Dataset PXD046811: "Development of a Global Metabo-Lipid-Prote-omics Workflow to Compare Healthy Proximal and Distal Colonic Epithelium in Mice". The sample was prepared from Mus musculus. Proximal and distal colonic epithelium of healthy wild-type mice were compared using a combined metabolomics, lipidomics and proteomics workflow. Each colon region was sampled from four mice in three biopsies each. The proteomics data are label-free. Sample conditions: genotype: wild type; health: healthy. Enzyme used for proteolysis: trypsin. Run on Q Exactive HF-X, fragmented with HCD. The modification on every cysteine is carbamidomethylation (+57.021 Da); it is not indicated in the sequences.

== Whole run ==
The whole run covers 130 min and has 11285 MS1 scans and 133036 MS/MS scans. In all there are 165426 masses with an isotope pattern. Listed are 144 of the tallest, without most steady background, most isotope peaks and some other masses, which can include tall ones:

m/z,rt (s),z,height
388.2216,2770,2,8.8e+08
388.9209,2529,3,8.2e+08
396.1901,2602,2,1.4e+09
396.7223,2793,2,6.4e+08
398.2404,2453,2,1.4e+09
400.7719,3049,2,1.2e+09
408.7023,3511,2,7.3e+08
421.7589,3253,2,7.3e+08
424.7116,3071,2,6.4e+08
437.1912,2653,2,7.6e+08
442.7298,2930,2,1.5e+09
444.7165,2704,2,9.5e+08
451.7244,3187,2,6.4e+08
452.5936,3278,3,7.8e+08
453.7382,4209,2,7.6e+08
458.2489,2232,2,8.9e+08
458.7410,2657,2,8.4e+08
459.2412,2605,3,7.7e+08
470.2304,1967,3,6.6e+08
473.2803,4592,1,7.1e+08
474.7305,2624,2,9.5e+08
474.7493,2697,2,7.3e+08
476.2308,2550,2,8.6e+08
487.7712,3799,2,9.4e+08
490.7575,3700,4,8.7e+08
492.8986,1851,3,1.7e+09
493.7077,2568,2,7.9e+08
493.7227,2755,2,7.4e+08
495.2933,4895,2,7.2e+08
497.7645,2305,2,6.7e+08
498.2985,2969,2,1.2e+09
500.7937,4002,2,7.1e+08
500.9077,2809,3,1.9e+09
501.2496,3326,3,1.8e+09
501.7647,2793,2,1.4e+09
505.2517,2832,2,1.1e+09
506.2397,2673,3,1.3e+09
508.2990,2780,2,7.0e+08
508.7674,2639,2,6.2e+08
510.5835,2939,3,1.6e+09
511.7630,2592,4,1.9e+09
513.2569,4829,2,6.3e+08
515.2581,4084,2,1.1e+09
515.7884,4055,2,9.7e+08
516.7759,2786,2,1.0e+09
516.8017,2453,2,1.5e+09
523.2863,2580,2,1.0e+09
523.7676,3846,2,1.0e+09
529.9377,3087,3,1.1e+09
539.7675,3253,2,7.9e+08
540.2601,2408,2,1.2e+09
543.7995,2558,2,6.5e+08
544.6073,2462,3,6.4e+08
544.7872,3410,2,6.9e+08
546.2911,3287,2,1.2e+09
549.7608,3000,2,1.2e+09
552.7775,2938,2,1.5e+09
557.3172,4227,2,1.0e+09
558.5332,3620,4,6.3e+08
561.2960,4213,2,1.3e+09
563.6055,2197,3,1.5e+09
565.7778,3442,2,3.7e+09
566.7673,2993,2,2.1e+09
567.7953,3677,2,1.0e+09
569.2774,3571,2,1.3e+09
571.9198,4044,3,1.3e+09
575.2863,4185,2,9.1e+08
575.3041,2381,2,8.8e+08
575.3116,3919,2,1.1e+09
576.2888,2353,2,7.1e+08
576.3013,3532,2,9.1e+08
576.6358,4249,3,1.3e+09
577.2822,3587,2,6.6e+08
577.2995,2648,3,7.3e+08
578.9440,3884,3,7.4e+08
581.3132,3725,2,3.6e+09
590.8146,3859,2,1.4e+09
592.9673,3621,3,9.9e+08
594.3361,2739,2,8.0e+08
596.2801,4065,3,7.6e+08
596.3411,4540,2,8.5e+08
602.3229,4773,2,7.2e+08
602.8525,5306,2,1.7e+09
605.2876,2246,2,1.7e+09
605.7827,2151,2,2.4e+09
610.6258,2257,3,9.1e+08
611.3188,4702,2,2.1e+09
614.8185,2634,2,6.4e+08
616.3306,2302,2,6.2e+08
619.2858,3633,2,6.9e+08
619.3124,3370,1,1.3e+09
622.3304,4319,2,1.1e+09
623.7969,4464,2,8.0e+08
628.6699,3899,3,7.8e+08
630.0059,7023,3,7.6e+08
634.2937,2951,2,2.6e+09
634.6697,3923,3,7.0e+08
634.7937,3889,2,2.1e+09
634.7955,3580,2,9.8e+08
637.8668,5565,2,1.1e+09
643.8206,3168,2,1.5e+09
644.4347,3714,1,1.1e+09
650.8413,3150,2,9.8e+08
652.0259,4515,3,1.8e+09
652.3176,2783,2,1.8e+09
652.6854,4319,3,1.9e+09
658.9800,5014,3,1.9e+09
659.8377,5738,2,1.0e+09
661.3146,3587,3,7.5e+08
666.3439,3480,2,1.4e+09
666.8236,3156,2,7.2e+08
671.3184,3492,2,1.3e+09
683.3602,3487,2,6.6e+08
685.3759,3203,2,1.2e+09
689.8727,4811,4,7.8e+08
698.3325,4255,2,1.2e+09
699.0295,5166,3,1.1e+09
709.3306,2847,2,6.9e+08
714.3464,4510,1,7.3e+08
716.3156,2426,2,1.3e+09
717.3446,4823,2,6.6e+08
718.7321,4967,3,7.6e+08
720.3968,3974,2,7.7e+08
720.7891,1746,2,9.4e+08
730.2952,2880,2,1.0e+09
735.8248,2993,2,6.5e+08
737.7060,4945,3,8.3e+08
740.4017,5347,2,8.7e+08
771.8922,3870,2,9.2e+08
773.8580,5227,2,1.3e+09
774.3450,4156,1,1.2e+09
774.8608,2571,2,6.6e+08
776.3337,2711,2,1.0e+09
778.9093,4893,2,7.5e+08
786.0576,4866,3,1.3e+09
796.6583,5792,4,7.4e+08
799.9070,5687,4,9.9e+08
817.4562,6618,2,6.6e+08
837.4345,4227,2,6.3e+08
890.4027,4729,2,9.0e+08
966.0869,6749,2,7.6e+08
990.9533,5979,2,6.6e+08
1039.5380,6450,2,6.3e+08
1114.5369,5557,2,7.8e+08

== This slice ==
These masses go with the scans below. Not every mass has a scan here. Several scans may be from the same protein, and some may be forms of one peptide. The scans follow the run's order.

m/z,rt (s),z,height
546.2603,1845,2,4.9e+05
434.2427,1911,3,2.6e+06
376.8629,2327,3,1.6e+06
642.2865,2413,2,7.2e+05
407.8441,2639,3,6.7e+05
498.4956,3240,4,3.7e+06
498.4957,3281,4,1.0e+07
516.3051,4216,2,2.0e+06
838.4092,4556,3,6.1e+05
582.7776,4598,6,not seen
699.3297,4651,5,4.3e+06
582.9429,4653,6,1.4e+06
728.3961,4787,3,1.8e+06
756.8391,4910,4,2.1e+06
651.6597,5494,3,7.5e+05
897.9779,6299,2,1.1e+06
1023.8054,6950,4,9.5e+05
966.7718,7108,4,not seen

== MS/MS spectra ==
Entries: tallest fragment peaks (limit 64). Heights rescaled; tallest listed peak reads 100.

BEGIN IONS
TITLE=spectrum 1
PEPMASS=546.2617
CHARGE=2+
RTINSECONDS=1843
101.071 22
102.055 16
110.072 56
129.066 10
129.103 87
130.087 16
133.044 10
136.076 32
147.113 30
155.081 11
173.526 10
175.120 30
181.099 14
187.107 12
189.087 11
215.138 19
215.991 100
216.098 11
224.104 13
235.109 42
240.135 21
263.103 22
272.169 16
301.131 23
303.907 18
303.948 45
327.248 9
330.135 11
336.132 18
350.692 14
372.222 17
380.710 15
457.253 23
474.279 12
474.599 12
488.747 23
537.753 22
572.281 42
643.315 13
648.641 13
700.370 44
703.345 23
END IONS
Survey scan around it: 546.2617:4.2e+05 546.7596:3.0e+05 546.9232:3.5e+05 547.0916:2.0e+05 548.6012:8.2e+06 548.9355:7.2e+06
Peak assignments: 175.12 -> y1 +R, 272.17 -> y2 +P, 457.25 -> y4 +AN, 572.28 -> y5 +D, 700.37 -> y6 +K, 350.69 -> y6(2+), 488.75 -> y8(2+) +FE, 263.10 -> b2 +DF, 235.11 -> a2, 537.75 -> precursor-NH3(2+), 102.06 -> Imm-E
Possible identities:
1) DFEKDANPR (0.99)
From: Peptidyl-prolyl cis-trans isomerase FKBP7 (Fkbp7, O54998)

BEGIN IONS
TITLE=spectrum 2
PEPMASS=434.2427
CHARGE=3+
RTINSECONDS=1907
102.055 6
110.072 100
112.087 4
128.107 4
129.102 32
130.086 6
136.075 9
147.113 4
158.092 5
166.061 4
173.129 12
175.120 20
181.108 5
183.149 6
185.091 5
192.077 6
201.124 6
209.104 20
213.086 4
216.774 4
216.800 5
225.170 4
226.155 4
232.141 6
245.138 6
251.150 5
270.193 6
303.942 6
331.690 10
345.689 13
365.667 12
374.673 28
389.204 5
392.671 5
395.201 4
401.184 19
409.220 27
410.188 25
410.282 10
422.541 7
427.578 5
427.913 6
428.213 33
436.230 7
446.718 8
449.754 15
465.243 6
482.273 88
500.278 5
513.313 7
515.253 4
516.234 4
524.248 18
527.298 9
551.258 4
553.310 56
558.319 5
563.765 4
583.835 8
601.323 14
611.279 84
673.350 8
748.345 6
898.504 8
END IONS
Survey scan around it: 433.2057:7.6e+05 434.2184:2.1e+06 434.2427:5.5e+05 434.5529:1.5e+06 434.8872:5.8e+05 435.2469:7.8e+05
Peak assignments: 147.11 -> y1 +K, 558.32 -> y6, 673.35 -> y7 +N[Deamidated], 898.50 -> y9 +PK, 449.75 -> y9(2+), 601.32 -> y12(2+) +TTT, 201.12 -> b2 +VT, 500.28 -> b5 +TTP, 129.10 -> y1-H2O, 130.09 -> y1-NH3, 173.13 -> a2
Possible identities:
1) VTTTPKN[Deamidated]GLGPSK (0.75)
From: Fibronectin (Fn1, P11276), if the peptide is right

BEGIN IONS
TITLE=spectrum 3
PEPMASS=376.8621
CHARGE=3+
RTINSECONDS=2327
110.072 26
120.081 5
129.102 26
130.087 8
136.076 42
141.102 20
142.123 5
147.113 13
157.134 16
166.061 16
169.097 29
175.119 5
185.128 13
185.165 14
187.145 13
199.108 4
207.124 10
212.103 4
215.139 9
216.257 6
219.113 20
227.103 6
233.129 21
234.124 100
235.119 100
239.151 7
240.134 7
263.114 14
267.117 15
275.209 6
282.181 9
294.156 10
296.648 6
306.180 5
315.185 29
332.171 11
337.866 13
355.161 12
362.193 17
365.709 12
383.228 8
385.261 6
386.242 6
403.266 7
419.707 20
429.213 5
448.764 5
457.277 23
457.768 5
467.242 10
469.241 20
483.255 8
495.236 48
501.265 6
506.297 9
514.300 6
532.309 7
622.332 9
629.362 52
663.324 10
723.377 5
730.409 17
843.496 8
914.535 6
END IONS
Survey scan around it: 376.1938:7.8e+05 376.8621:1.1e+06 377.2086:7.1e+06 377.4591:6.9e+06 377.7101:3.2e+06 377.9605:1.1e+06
Peak assignments: no ion series assigned
Possible identities: not identified
Part of the spectrum fits: PHPYPALTPEQKK (4+, m/z 377.21): 147.11 -> y1, 235.12 -> b2, 275.21 -> y2, 332.17 -> b3, 403.27 -> y3, 495.24 -> b4, 532.31 -> y4, 629.36 -> y5, 663.32 -> b6, 730.41 -> y6, 843.50 -> y7, 914.54 -> y8

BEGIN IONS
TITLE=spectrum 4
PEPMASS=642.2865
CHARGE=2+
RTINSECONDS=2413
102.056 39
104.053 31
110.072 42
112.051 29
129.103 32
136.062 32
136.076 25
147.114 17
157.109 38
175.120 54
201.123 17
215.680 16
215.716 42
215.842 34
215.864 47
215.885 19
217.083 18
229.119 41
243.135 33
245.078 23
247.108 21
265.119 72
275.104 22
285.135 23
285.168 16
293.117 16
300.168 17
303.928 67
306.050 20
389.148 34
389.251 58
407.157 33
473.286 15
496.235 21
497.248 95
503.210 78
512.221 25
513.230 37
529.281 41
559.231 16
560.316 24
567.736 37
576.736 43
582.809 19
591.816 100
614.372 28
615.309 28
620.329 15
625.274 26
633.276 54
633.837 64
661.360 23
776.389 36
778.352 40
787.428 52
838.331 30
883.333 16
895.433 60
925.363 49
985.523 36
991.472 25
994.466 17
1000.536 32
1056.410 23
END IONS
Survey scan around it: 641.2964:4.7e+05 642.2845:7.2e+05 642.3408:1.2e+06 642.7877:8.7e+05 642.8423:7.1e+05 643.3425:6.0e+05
Peak assignments: 513.23 -> y4, 778.35 -> y6 +HQ, 991.47 -> y8 +NV, 496.24 -> y8(2+), 293.12 -> b2 +EY, 407.16 -> b3 +N, 512.22 -> b8(2+), 576.74 -> b9(2+) +E, 243.14 -> y2-H2O, 275.10 -> b2-H2O, 389.15 -> b3-H2O, 625.27 -> b5-H2O, 503.21 -> b8-H2O(2+), 567.74 -> b9-H2O(2+), 102.06 -> a1, 265.12 -> a2, 633.28 -> precursor-H2O(2+), 110.07 -> Imm-H, 136.08 -> Imm-Y
Possible identities:
1) EYNVHQHDEL (0.99)
From: Peptidyl-prolyl cis-trans isomerase FKBP7 (Fkbp7, O54998)

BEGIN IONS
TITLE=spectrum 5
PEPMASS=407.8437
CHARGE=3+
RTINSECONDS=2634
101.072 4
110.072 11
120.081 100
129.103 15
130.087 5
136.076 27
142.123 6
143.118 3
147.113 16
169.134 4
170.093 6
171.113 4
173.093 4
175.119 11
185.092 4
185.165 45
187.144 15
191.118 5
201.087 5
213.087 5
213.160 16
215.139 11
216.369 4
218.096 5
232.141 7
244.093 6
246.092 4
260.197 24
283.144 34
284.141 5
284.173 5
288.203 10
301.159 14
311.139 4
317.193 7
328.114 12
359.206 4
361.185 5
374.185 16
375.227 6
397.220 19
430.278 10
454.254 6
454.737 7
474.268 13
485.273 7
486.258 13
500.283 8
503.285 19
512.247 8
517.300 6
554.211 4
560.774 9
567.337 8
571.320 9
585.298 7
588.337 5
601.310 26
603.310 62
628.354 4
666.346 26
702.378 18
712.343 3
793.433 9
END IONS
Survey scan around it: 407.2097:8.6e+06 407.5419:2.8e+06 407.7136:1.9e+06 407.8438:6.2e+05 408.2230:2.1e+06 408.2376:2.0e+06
Peak assignments: 175.12 -> y1 +R, 512.25 -> y4-H2O, 110.07 -> Imm-H, 120.08 -> Imm-F
Possible identities:
1) ADCPFTHMSR (0.60)
From: Zinc finger CCCH domain-containing protein 14 (Zc3h14, Q8BJ05), if the peptide is right

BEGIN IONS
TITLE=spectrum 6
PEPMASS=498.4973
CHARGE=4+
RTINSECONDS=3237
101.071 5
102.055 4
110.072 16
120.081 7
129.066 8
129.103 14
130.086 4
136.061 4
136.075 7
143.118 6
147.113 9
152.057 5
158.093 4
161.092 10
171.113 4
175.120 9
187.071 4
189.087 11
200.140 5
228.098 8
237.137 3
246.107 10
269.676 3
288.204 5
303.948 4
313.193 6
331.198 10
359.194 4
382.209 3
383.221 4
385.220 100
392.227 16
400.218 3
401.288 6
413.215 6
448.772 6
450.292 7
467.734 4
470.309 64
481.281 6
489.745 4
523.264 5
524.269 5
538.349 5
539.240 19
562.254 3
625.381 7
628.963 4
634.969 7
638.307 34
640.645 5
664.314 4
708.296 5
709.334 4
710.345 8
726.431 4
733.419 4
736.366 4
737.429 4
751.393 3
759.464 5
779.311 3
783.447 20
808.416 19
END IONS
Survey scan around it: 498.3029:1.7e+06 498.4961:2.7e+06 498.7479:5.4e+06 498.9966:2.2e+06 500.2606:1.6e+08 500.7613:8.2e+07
Peak assignments: 175.12 -> y1 +R, 288.20 -> y2 +L, 401.29 -> y3 +L, 538.35 -> y4 +H, 269.68 -> y4(2+), 625.38 -> y5 +S, 313.19 -> y5(2+), 726.43 -> y6 +T, 783.45 -> y7 +G, 392.23 -> y7(2+), 448.77 -> y8(2+) +L, 640.65 -> y17(3+), 129.07 -> b2 +AG, 664.31 -> b6, 158.09 -> y1-NH3, 383.22 -> y7-H2O(2+), 101.07 -> a2, 228.10 -> int. GTS-H2O, 246.11 -> int. GTS, 359.19 -> int. LGTS, 102.06 -> Imm-E, 110.07 -> Imm-H, 136.08 -> Imm-Y
Possible identities:
1) AGSRYEDSNN[Deamidated]LGTSHLLR (0.40)
2) AGSRYEDSN[Deamidated]NLGTSHLLR (0.35)
3) AGSRYEDSNNLGTSHLLR selected as M+1 (0.25)
From: Cytochrome b-c1 complex subunit 2, mitochondrial (Uqcrc2, Q9DB77)

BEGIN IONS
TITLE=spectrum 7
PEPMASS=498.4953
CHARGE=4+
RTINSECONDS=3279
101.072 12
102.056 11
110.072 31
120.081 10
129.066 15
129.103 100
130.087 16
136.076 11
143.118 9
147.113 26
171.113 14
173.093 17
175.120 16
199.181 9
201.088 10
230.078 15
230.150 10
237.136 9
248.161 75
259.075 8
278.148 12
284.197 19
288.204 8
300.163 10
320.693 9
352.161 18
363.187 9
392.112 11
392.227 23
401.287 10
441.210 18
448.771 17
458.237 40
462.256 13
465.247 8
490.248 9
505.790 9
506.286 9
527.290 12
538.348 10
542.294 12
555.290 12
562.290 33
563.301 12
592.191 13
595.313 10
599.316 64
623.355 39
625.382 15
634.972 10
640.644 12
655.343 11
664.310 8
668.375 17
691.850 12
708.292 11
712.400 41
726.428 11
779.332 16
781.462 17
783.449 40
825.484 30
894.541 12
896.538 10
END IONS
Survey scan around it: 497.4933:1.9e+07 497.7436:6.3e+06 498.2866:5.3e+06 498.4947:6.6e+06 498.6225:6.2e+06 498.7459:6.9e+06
Peak assignments: 175.12 -> y1 +R, 288.20 -> y2 +L, 401.29 -> y3 +L, 538.35 -> y4 +H, 625.38 -> y5 +S, 726.43 -> y6 +T, 783.45 -> y7 +G, 392.23 -> y7(2+), 896.54 -> y8 +L, 448.77 -> y8(2+), 506.29 -> y9(2+) +N[Deamidated], 563.30 -> y10(2+) +N, 640.64 -> y17(3+), 129.07 -> b2 +AG, 664.31 -> b6, 779.33 -> b7 +D, 101.07 -> a2, 102.06 -> Imm-E, 110.07 -> Imm-H, 136.08 -> Imm-Y
Possible identities:
1) AGSRYEDSNN[Deamidated]LGTSHLLR (0.55)
2) AGSRYEDSN[Deamidated]NLGTSHLLR (0.40)
From: Cytochrome b-c1 complex subunit 2, mitochondrial (Uqcrc2, Q9DB77)

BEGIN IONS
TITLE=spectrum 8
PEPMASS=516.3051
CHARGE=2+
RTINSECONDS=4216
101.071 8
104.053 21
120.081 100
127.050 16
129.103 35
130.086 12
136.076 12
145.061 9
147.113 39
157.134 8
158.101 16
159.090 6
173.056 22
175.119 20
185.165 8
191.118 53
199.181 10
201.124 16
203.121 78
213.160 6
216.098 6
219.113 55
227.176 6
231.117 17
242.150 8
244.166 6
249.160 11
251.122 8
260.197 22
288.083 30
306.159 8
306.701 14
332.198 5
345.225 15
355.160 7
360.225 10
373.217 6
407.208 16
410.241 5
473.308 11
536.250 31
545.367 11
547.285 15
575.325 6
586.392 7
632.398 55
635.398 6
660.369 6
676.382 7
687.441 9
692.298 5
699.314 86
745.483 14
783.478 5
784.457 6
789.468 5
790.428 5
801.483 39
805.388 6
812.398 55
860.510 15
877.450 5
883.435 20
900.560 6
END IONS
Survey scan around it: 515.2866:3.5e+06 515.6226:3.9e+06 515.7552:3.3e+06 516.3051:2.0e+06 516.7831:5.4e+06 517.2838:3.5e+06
Peak assignments: 147.11 -> y1 +K, 360.23 -> y3 +NV, 473.31 -> y4 +L, 586.39 -> y5 +L, 687.44 -> y6 +T, 801.48 -> y7 +N, 900.56 -> y8 +V, 231.12 -> b2 +MV, 129.10 -> y1-H2O, 130.09 -> y1-NH3, 783.48 -> y7-H2O, 784.46 -> y7-NH3, 203.12 -> a2, 104.05 -> Imm-M
Possible identities:
1) MVNTLLNVK (0.90)
From: D-aminoacyl-tRNA deacylase 2 (Dtd2, Q8BHA3)
Apparently also in the isolation window: FAIYETMR (2+, m/z 515.75): 175.12 -> y1, 219.11 -> b2, 306.16 -> y2, 332.20 -> b3, 407.21 -> y3, 536.25 -> y4, 699.31 -> y5, 812.40 -> y6, 883.44 -> y7

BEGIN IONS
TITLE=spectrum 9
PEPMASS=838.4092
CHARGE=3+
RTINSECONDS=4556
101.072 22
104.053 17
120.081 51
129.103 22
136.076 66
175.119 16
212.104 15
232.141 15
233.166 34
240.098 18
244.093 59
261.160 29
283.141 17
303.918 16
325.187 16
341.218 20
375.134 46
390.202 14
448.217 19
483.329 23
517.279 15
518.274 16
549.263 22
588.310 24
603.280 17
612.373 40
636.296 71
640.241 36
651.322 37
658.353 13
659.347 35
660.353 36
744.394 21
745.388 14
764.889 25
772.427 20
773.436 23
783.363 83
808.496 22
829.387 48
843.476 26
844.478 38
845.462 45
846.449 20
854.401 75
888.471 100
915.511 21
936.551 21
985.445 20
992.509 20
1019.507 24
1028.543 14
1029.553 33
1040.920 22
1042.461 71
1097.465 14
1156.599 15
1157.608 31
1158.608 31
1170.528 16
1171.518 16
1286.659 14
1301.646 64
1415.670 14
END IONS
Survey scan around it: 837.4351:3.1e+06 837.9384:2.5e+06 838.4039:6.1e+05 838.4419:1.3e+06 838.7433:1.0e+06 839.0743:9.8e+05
Peak assignments: 175.12 -> y1 +R, 232.14 -> y2 +G, 448.22 -> y4 +SE, 549.26 -> y5 +T, 636.30 -> y6 +S, 783.36 -> y7 +F, 854.40 -> y8 +A, 985.45 -> y9 +M, 1042.46 -> y10 +G, 1170.53 -> y11 +Q, 483.33 -> b4, 612.37 -> b5 +E, 808.50 -> b7 +PV, 936.55 -> b8 +Q, 764.89 -> b13(2+), 120.08 -> b2-H2O(2+), 233.17 -> b4-H2O(2+), 325.19 -> int. PVQ, 603.28 -> int. PVQYD, 101.07 -> Imm-Q, 104.05 -> Imm-M, 136.08 -> Imm-Y
Possible identities:
1) KQLIEPVQYDEQGMAFSTSEGR (0.99)
From: Small ribosomal subunit protein uS9m (Mrps9, Q9D7N3)
Apparently also in the isolation window: FLEQQNAALAAEVNR (2+, m/z 837.43): 261.16 -> b2, 390.20 -> b3, 588.31 -> y5, 659.35 -> y6, 843.48 -> y8

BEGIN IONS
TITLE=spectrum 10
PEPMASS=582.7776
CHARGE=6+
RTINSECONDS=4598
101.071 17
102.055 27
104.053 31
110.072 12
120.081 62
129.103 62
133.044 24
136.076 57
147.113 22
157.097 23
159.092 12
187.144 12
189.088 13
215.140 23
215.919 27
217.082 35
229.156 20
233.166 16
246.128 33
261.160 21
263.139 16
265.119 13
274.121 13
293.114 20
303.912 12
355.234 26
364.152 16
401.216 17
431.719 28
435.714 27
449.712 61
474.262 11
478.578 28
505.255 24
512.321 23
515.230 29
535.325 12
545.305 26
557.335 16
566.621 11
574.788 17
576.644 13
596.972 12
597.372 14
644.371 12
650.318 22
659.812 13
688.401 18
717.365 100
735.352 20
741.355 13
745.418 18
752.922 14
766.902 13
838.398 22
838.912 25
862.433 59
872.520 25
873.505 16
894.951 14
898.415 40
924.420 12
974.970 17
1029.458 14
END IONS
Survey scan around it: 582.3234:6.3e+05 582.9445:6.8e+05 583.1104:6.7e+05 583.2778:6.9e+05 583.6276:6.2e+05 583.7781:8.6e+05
Peak assignments: 147.11 -> y1 +K, 557.34 -> y5, 735.35 -> b7, 898.42 -> b8 +Y, 449.71 -> b8(2+), 1029.46 -> b9 +M, 515.23 -> b9(2+), 129.10 -> y1-H2O, 102.06 -> Imm-E, 104.05 -> Imm-M, 110.07 -> Imm-H, 133.04 -> Imm-C(cam), 136.08 -> Imm-Y, 159.09 -> Imm-W
Possible identities:
1) RPHETGGYMLECLCLGNGKGEWTCKPIAEK (0.60)
From: Fibronectin (Fn1, P11276), if the peptide is right

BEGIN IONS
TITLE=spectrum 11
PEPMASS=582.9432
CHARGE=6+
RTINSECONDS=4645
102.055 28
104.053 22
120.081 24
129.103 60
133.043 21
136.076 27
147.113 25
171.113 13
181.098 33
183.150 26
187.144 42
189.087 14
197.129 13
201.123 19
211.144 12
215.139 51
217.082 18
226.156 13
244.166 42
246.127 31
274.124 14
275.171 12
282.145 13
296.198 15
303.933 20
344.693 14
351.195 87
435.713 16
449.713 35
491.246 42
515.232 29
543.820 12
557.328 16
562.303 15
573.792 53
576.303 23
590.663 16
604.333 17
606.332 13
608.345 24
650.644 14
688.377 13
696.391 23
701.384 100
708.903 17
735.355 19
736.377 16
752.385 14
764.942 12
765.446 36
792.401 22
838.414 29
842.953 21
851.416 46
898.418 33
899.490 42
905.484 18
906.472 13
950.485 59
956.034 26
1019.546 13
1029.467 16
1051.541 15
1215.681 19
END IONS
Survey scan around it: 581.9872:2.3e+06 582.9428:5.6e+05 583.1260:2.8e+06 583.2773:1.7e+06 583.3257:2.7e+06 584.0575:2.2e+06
Peak assignments: 147.11 -> y1 +K, 557.33 -> y5, 752.39 -> y13(2+), 838.41 -> y15(2+) +GN[Deamidated], 735.36 -> b7, 898.42 -> b8 +Y, 449.71 -> b8(2+), 1029.47 -> b9 +M, 515.23 -> b9(2+), 129.10 -> y1-H2O, 102.06 -> Imm-E, 104.05 -> Imm-M, 133.04 -> Imm-C(cam), 136.08 -> Imm-Y
Possible identities:
1) RPHETGGYMLECLCLGN[Deamidated]GKGEWTCKPIAEK (0.55)
From: Fibronectin (Fn1, P11276), if the peptide is right

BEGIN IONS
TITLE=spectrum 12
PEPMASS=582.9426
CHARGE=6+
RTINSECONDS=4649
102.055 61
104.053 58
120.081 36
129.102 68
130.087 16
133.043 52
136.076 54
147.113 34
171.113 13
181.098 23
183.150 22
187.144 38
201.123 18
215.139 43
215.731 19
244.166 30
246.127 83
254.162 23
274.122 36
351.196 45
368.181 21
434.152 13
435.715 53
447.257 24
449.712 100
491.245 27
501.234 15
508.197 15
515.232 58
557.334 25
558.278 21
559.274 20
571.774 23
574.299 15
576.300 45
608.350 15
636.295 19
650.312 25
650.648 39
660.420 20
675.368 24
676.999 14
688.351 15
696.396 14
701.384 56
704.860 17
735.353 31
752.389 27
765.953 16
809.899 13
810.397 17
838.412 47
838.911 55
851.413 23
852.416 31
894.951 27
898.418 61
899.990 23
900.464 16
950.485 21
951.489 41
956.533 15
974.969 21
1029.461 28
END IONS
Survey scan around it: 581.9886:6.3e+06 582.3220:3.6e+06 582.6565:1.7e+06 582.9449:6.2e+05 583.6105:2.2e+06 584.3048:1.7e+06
Peak assignments: 147.11 -> y1 +K, 557.33 -> y5, 752.39 -> y13(2+), 809.90 -> y14(2+) +N[Deamidated], 838.41 -> y15(2+) +G, 559.27 -> y15(3+), 894.95 -> y16(2+) +L, 974.97 -> y17(2+) +C, 650.31 -> y17(3+), 254.16 -> b2 +RP, 735.35 -> b7, 368.18 -> b7(2+), 898.42 -> b8 +Y, 449.71 -> b8(2+), 1029.46 -> b9 +M, 515.23 -> b9(2+), 571.77 -> b10(2+) +L, 636.30 -> b11(2+) +E, 129.10 -> y1-H2O, 130.09 -> y1-NH3, 558.28 -> y9-NH3(2+), 434.15 -> int. CLC, 102.06 -> Imm-E, 104.05 -> Imm-M, 133.04 -> Imm-C(cam), 136.08 -> Imm-Y, 650.65 -> y17(3+)+i, 810.40 -> y14(2+)+i, 838.91 -> y15(2+)+i
Possible identities:
1) RPHETGGYMLECLCLGN[Deamidated]GKGEWTCKPIAEK (0.85)
From: Fibronectin (Fn1, P11276)

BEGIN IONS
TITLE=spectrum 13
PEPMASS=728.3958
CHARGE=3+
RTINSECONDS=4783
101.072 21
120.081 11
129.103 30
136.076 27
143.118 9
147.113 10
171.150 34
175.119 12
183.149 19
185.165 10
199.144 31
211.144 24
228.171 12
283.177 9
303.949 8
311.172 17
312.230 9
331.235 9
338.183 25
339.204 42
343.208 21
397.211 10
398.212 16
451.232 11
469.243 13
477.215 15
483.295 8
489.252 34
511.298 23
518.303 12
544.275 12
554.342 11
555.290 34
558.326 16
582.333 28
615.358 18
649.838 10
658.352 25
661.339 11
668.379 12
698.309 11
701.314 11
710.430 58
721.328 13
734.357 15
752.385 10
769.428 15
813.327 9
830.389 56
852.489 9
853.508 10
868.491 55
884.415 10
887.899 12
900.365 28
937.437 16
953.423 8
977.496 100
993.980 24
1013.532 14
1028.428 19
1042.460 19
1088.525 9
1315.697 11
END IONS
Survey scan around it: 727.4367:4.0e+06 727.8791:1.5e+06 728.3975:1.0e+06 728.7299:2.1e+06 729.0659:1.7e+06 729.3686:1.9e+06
Peak assignments: 147.11 -> y1 +K, 752.39 -> y6, 977.50 -> y8 +PQ, 489.25 -> y8(2+), 1315.70 -> y11 +PLQ, 658.35 -> y11(2+), 228.17 -> b2 +VK, 558.33 -> b6, 769.43 -> b9 +PGG, 868.49 -> b10 +V, 129.10 -> y1-H2O, 1088.53 -> y9-NH3, 544.28 -> y9-H2O(2+), 649.84 -> y11-NH3(2+), 211.14 -> b2-NH3, 311.17 -> int. PGGV, 339.20 -> int. PLQ, 101.07 -> Imm-Q, 120.08 -> Imm-F
Possible identities:
1) VKTSAAPGGVPLQPQDLEFTK (0.90)
From: Cytochrome b-c1 complex subunit 2, mitochondrial (Uqcrc2, Q9DB77)

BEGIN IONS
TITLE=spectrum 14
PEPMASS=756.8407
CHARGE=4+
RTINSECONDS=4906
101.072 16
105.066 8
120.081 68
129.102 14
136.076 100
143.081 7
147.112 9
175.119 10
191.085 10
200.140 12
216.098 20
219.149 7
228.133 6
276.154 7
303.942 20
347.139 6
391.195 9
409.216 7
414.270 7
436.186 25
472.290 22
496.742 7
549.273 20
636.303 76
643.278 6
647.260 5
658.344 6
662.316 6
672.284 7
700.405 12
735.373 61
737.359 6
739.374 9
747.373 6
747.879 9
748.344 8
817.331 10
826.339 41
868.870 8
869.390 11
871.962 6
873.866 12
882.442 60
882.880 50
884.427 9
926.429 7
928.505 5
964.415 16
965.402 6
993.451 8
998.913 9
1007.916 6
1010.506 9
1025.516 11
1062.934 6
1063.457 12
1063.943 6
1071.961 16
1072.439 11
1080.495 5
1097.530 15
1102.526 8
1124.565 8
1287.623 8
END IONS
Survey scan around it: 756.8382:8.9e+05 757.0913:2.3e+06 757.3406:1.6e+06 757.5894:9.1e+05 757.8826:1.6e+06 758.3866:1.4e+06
Peak assignments: 147.11 -> y1 +K, 276.15 -> y2 +E, 436.19 -> y3 +C, 549.27 -> y4 +L, 636.30 -> y5 +S, 735.37 -> y6 +V, 882.44 -> y7 +F, 1010.51 -> y8 +Q, 1097.53 -> y9 +S, 347.14 -> b3 +SMQ, 647.26 -> b5 +YH, 826.34 -> b15(2+), 882.88 -> b16(2+) +L, 964.42 -> b17(2+) +Y, 643.28 -> b17(3+), 1007.92 -> b18(2+) +S, 672.28 -> b18(3+), 1071.96 -> b19(2+) +Q, 129.10 -> y1-H2O, 496.74 -> y8-H2O(2+), 1080.50 -> y9-NH3, 817.33 -> b15-H2O(2+), 873.87 -> b16-H2O(2+), 998.91 -> b18-H2O(2+), 1062.93 -> b19-H2O(2+), 1063.46 -> b19-NH3(2+), 191.09 -> a2, 216.10 -> int. SQ, 101.07 -> Imm-Q, 120.08 -> Imm-F, 136.08 -> Imm-Y
Possible identities:
1) SMQYHSNSGKEEGSELYSQFVSLCEK (0.99)
From: D-aminoacyl-tRNA deacylase 2 (Dtd2, Q8BHA3)

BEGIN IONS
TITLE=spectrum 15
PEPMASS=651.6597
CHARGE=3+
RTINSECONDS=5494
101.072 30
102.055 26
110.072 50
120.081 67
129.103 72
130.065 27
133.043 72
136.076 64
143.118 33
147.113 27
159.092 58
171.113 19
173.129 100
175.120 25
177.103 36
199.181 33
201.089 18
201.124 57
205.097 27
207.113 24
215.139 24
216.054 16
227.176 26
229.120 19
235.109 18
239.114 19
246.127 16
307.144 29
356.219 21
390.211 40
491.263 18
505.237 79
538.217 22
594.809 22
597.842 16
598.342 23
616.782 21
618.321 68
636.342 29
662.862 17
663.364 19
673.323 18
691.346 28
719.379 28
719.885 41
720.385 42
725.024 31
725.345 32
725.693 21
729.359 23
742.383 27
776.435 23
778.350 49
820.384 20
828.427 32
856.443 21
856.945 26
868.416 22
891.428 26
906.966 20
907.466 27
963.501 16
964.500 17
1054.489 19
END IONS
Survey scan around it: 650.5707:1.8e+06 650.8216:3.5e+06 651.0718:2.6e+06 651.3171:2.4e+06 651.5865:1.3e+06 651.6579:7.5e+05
Peak assignments: 147.11 -> y1 +K, 307.14 -> y2 +C, 491.26 -> y4 +AL, 691.35 -> y6 +AE, 820.38 -> y7 +E, 891.43 -> y8 +A, 1054.49 -> y9 +Y, 201.12 -> b2 +SL, 129.10 -> y1-H2O, 868.42 -> y15-NH3(2+), 173.13 -> a2, 101.07 -> Imm-Q, 102.06 -> Imm-E, 133.04 -> Imm-C(cam), 136.08 -> Imm-Y
Possible identities:
1) SLQEAEKLYAEAEALCK (0.99)
From: BRO1 domain-containing protein BROX (Brox, Q8K2Q7)

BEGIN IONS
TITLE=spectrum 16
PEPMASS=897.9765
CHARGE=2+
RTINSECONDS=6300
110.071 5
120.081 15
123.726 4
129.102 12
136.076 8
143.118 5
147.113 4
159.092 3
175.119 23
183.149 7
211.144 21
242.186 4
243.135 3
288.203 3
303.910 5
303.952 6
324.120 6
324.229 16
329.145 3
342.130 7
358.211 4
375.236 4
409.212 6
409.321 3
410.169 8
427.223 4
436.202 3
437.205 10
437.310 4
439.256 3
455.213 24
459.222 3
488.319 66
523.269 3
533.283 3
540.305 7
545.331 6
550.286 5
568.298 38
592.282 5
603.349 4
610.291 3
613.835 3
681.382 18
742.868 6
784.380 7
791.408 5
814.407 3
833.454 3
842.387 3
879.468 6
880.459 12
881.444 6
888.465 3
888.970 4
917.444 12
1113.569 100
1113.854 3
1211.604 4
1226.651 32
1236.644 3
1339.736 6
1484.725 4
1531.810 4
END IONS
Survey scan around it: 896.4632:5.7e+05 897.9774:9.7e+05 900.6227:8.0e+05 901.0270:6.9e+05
Peak assignments: no ion series assigned
Possible identities: no confident match

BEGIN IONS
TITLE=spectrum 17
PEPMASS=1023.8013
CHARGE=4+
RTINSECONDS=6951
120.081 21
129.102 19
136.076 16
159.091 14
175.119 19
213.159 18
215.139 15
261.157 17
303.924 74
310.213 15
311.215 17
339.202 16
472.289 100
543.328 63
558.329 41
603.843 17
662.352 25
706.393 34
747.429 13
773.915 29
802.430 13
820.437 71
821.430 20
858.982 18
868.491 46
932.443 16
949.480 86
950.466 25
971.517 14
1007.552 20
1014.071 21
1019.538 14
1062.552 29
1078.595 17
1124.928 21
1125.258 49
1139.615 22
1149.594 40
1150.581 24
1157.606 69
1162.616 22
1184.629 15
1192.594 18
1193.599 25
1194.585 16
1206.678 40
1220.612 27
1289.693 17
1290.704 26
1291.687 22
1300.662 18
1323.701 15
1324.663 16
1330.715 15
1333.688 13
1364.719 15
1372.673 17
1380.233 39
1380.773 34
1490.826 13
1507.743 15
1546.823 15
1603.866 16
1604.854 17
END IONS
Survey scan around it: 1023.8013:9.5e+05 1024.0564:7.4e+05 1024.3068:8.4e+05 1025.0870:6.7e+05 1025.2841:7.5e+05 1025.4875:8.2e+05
Peak assignments: 175.12 -> y1 +R, 472.29 -> y4 +PLS, 543.33 -> y5 +A, 706.39 -> y6 +Y, 820.44 -> y7 +N, 949.48 -> y8 +E, 1062.55 -> y9 +L, 1149.59 -> y10 +S, 1220.61 -> y11 +A, 1333.69 -> y12 +I, 558.33 -> b6, 868.49 -> b10, 1206.68 -> b13 +PLQ, 603.84 -> b13(2+), 1546.82 -> b16 +PQD, 773.92 -> b16(2+), 1139.62 -> b22(2+), 1330.72 -> b26(2+), 1380.23 -> b27(2+) +V, 802.43 -> y7-H2O, 932.44 -> y8-NH3, 1603.87 -> y29-H2O(2+), 1019.54 -> precursor-NH3(4+), 213.16 -> int. LV, 310.21 -> int. VPL, 339.20 -> int. PLQ, 120.08 -> Imm-F, 136.08 -> Imm-Y
Possible identities:
1) VKTSAAPGGVPLQPQDLEFTKLPN[Deamidated]GLVIASLENYAPLSR (0.80)
2) VKTSAAPGGVPLQPQDLEFTKLPNGLVIASLENYAPLSR selected as M+1 (0.10)
From: Cytochrome b-c1 complex subunit 2, mitochondrial (Uqcrc2, Q9DB77)

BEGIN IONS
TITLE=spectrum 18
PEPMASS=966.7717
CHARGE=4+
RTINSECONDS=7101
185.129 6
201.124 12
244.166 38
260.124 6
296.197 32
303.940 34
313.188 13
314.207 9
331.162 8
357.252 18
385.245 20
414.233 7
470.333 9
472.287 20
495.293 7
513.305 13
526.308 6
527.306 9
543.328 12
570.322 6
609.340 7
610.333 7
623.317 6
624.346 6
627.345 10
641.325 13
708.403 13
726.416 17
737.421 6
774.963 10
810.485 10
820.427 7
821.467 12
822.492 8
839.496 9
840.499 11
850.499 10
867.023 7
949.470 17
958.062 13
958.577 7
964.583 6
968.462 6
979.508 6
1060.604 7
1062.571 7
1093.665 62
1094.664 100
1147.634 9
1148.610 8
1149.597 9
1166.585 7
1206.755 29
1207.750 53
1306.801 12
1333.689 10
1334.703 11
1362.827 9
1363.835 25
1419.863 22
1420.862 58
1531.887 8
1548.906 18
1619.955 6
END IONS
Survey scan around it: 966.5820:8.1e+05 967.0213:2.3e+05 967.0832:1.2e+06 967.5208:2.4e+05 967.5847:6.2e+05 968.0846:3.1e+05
Peak assignments: 472.29 -> y4, 543.33 -> y5 +A, 820.43 -> y7 +NY, 949.47 -> y8 +E, 1062.57 -> y9 +L, 1149.60 -> y10 +S, 1333.69 -> y12 +IA, 260.12 -> b3 +TSA, 331.16 -> b4 +A, 641.33 -> b8, 979.51 -> b11 +PLQ, 526.31 -> y5-NH3, 623.32 -> b8-H2O, 1334.70 -> y12+i
Possible identities:
1) TSAAPGGVPLQPQDLEFTKLPNGLVIASLENYAPLSR (0.90)
From: Cytochrome b-c1 complex subunit 2, mitochondrial (Uqcrc2, Q9DB77)

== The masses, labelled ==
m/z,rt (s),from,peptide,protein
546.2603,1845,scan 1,DFEKDANPR,Fkbp7
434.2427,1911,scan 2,VTTTPKN[Deamidated]GLGPSK (uncertain),"Fn1, if the peptide is right"
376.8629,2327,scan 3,not assigned,-
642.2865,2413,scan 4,EYNVHQHDEL,Fkbp7
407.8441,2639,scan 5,ADCPFTHMSR (uncertain),"Zc3h14, if the peptide is right"
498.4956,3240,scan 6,AGSRYEDSNN[Deamidated]LGTSHLLR (modification uncertain),Uqcrc2
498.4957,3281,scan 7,AGSRYEDSNN[Deamidated]LGTSHLLR (site uncertain),Uqcrc2
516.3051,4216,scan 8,MVNTLLNVK,Dtd2
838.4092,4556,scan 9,KQLIEPVQYDEQGMAFSTSEGR,Mrps9
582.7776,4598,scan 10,RPHETGGYMLECLCLGNGKGEWTCKPIAEK (uncertain),"Fn1, if the peptide is right"
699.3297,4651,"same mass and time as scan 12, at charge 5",RPHETGGYMLECLCLGN[Deamidated]GKGEWTCKPIAEK,Fn1
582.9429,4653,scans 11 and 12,RPHETGGYMLECLCLGN[Deamidated]GKGEWTCKPIAEK,Fn1
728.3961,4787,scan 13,VKTSAAPGGVPLQPQDLEFTK,Uqcrc2
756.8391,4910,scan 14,SMQYHSNSGKEEGSELYSQFVSLCEK,Dtd2
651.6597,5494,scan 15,SLQEAEKLYAEAEALCK,Brox
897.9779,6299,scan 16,not assigned,-
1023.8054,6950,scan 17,VKTSAAPGGVPLQPQDLEFTKLPN[Deamidated]GLVIASLENYAPLSR (modification uncertain),Uqcrc2
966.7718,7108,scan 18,TSAAPGGVPLQPQDLEFTKLPNGLVIASLENYAPLSR,Uqcrc2

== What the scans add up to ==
- Scans 1 and 4: 2 peptides of Peptidyl-prolyl cis-trans isomerase FKBP7 (Fkbp7, O54998). These scans cover residues 173-181 and 209-218 of its 218 residues.
- Scans 6, 7, 13, 17 and 18: 4 peptides of Cytochrome b-c1 complex subunit 2, mitochondrial (Uqcrc2, Q9DB77). These scans cover residues 22-60 and 67-84 of its 453 residues.
- Scans 8 and 14: 2 peptides of D-aminoacyl-tRNA deacylase 2 (Dtd2, Q8BHA3). These scans cover residues 60-68 and 103-128 of its 168 residues.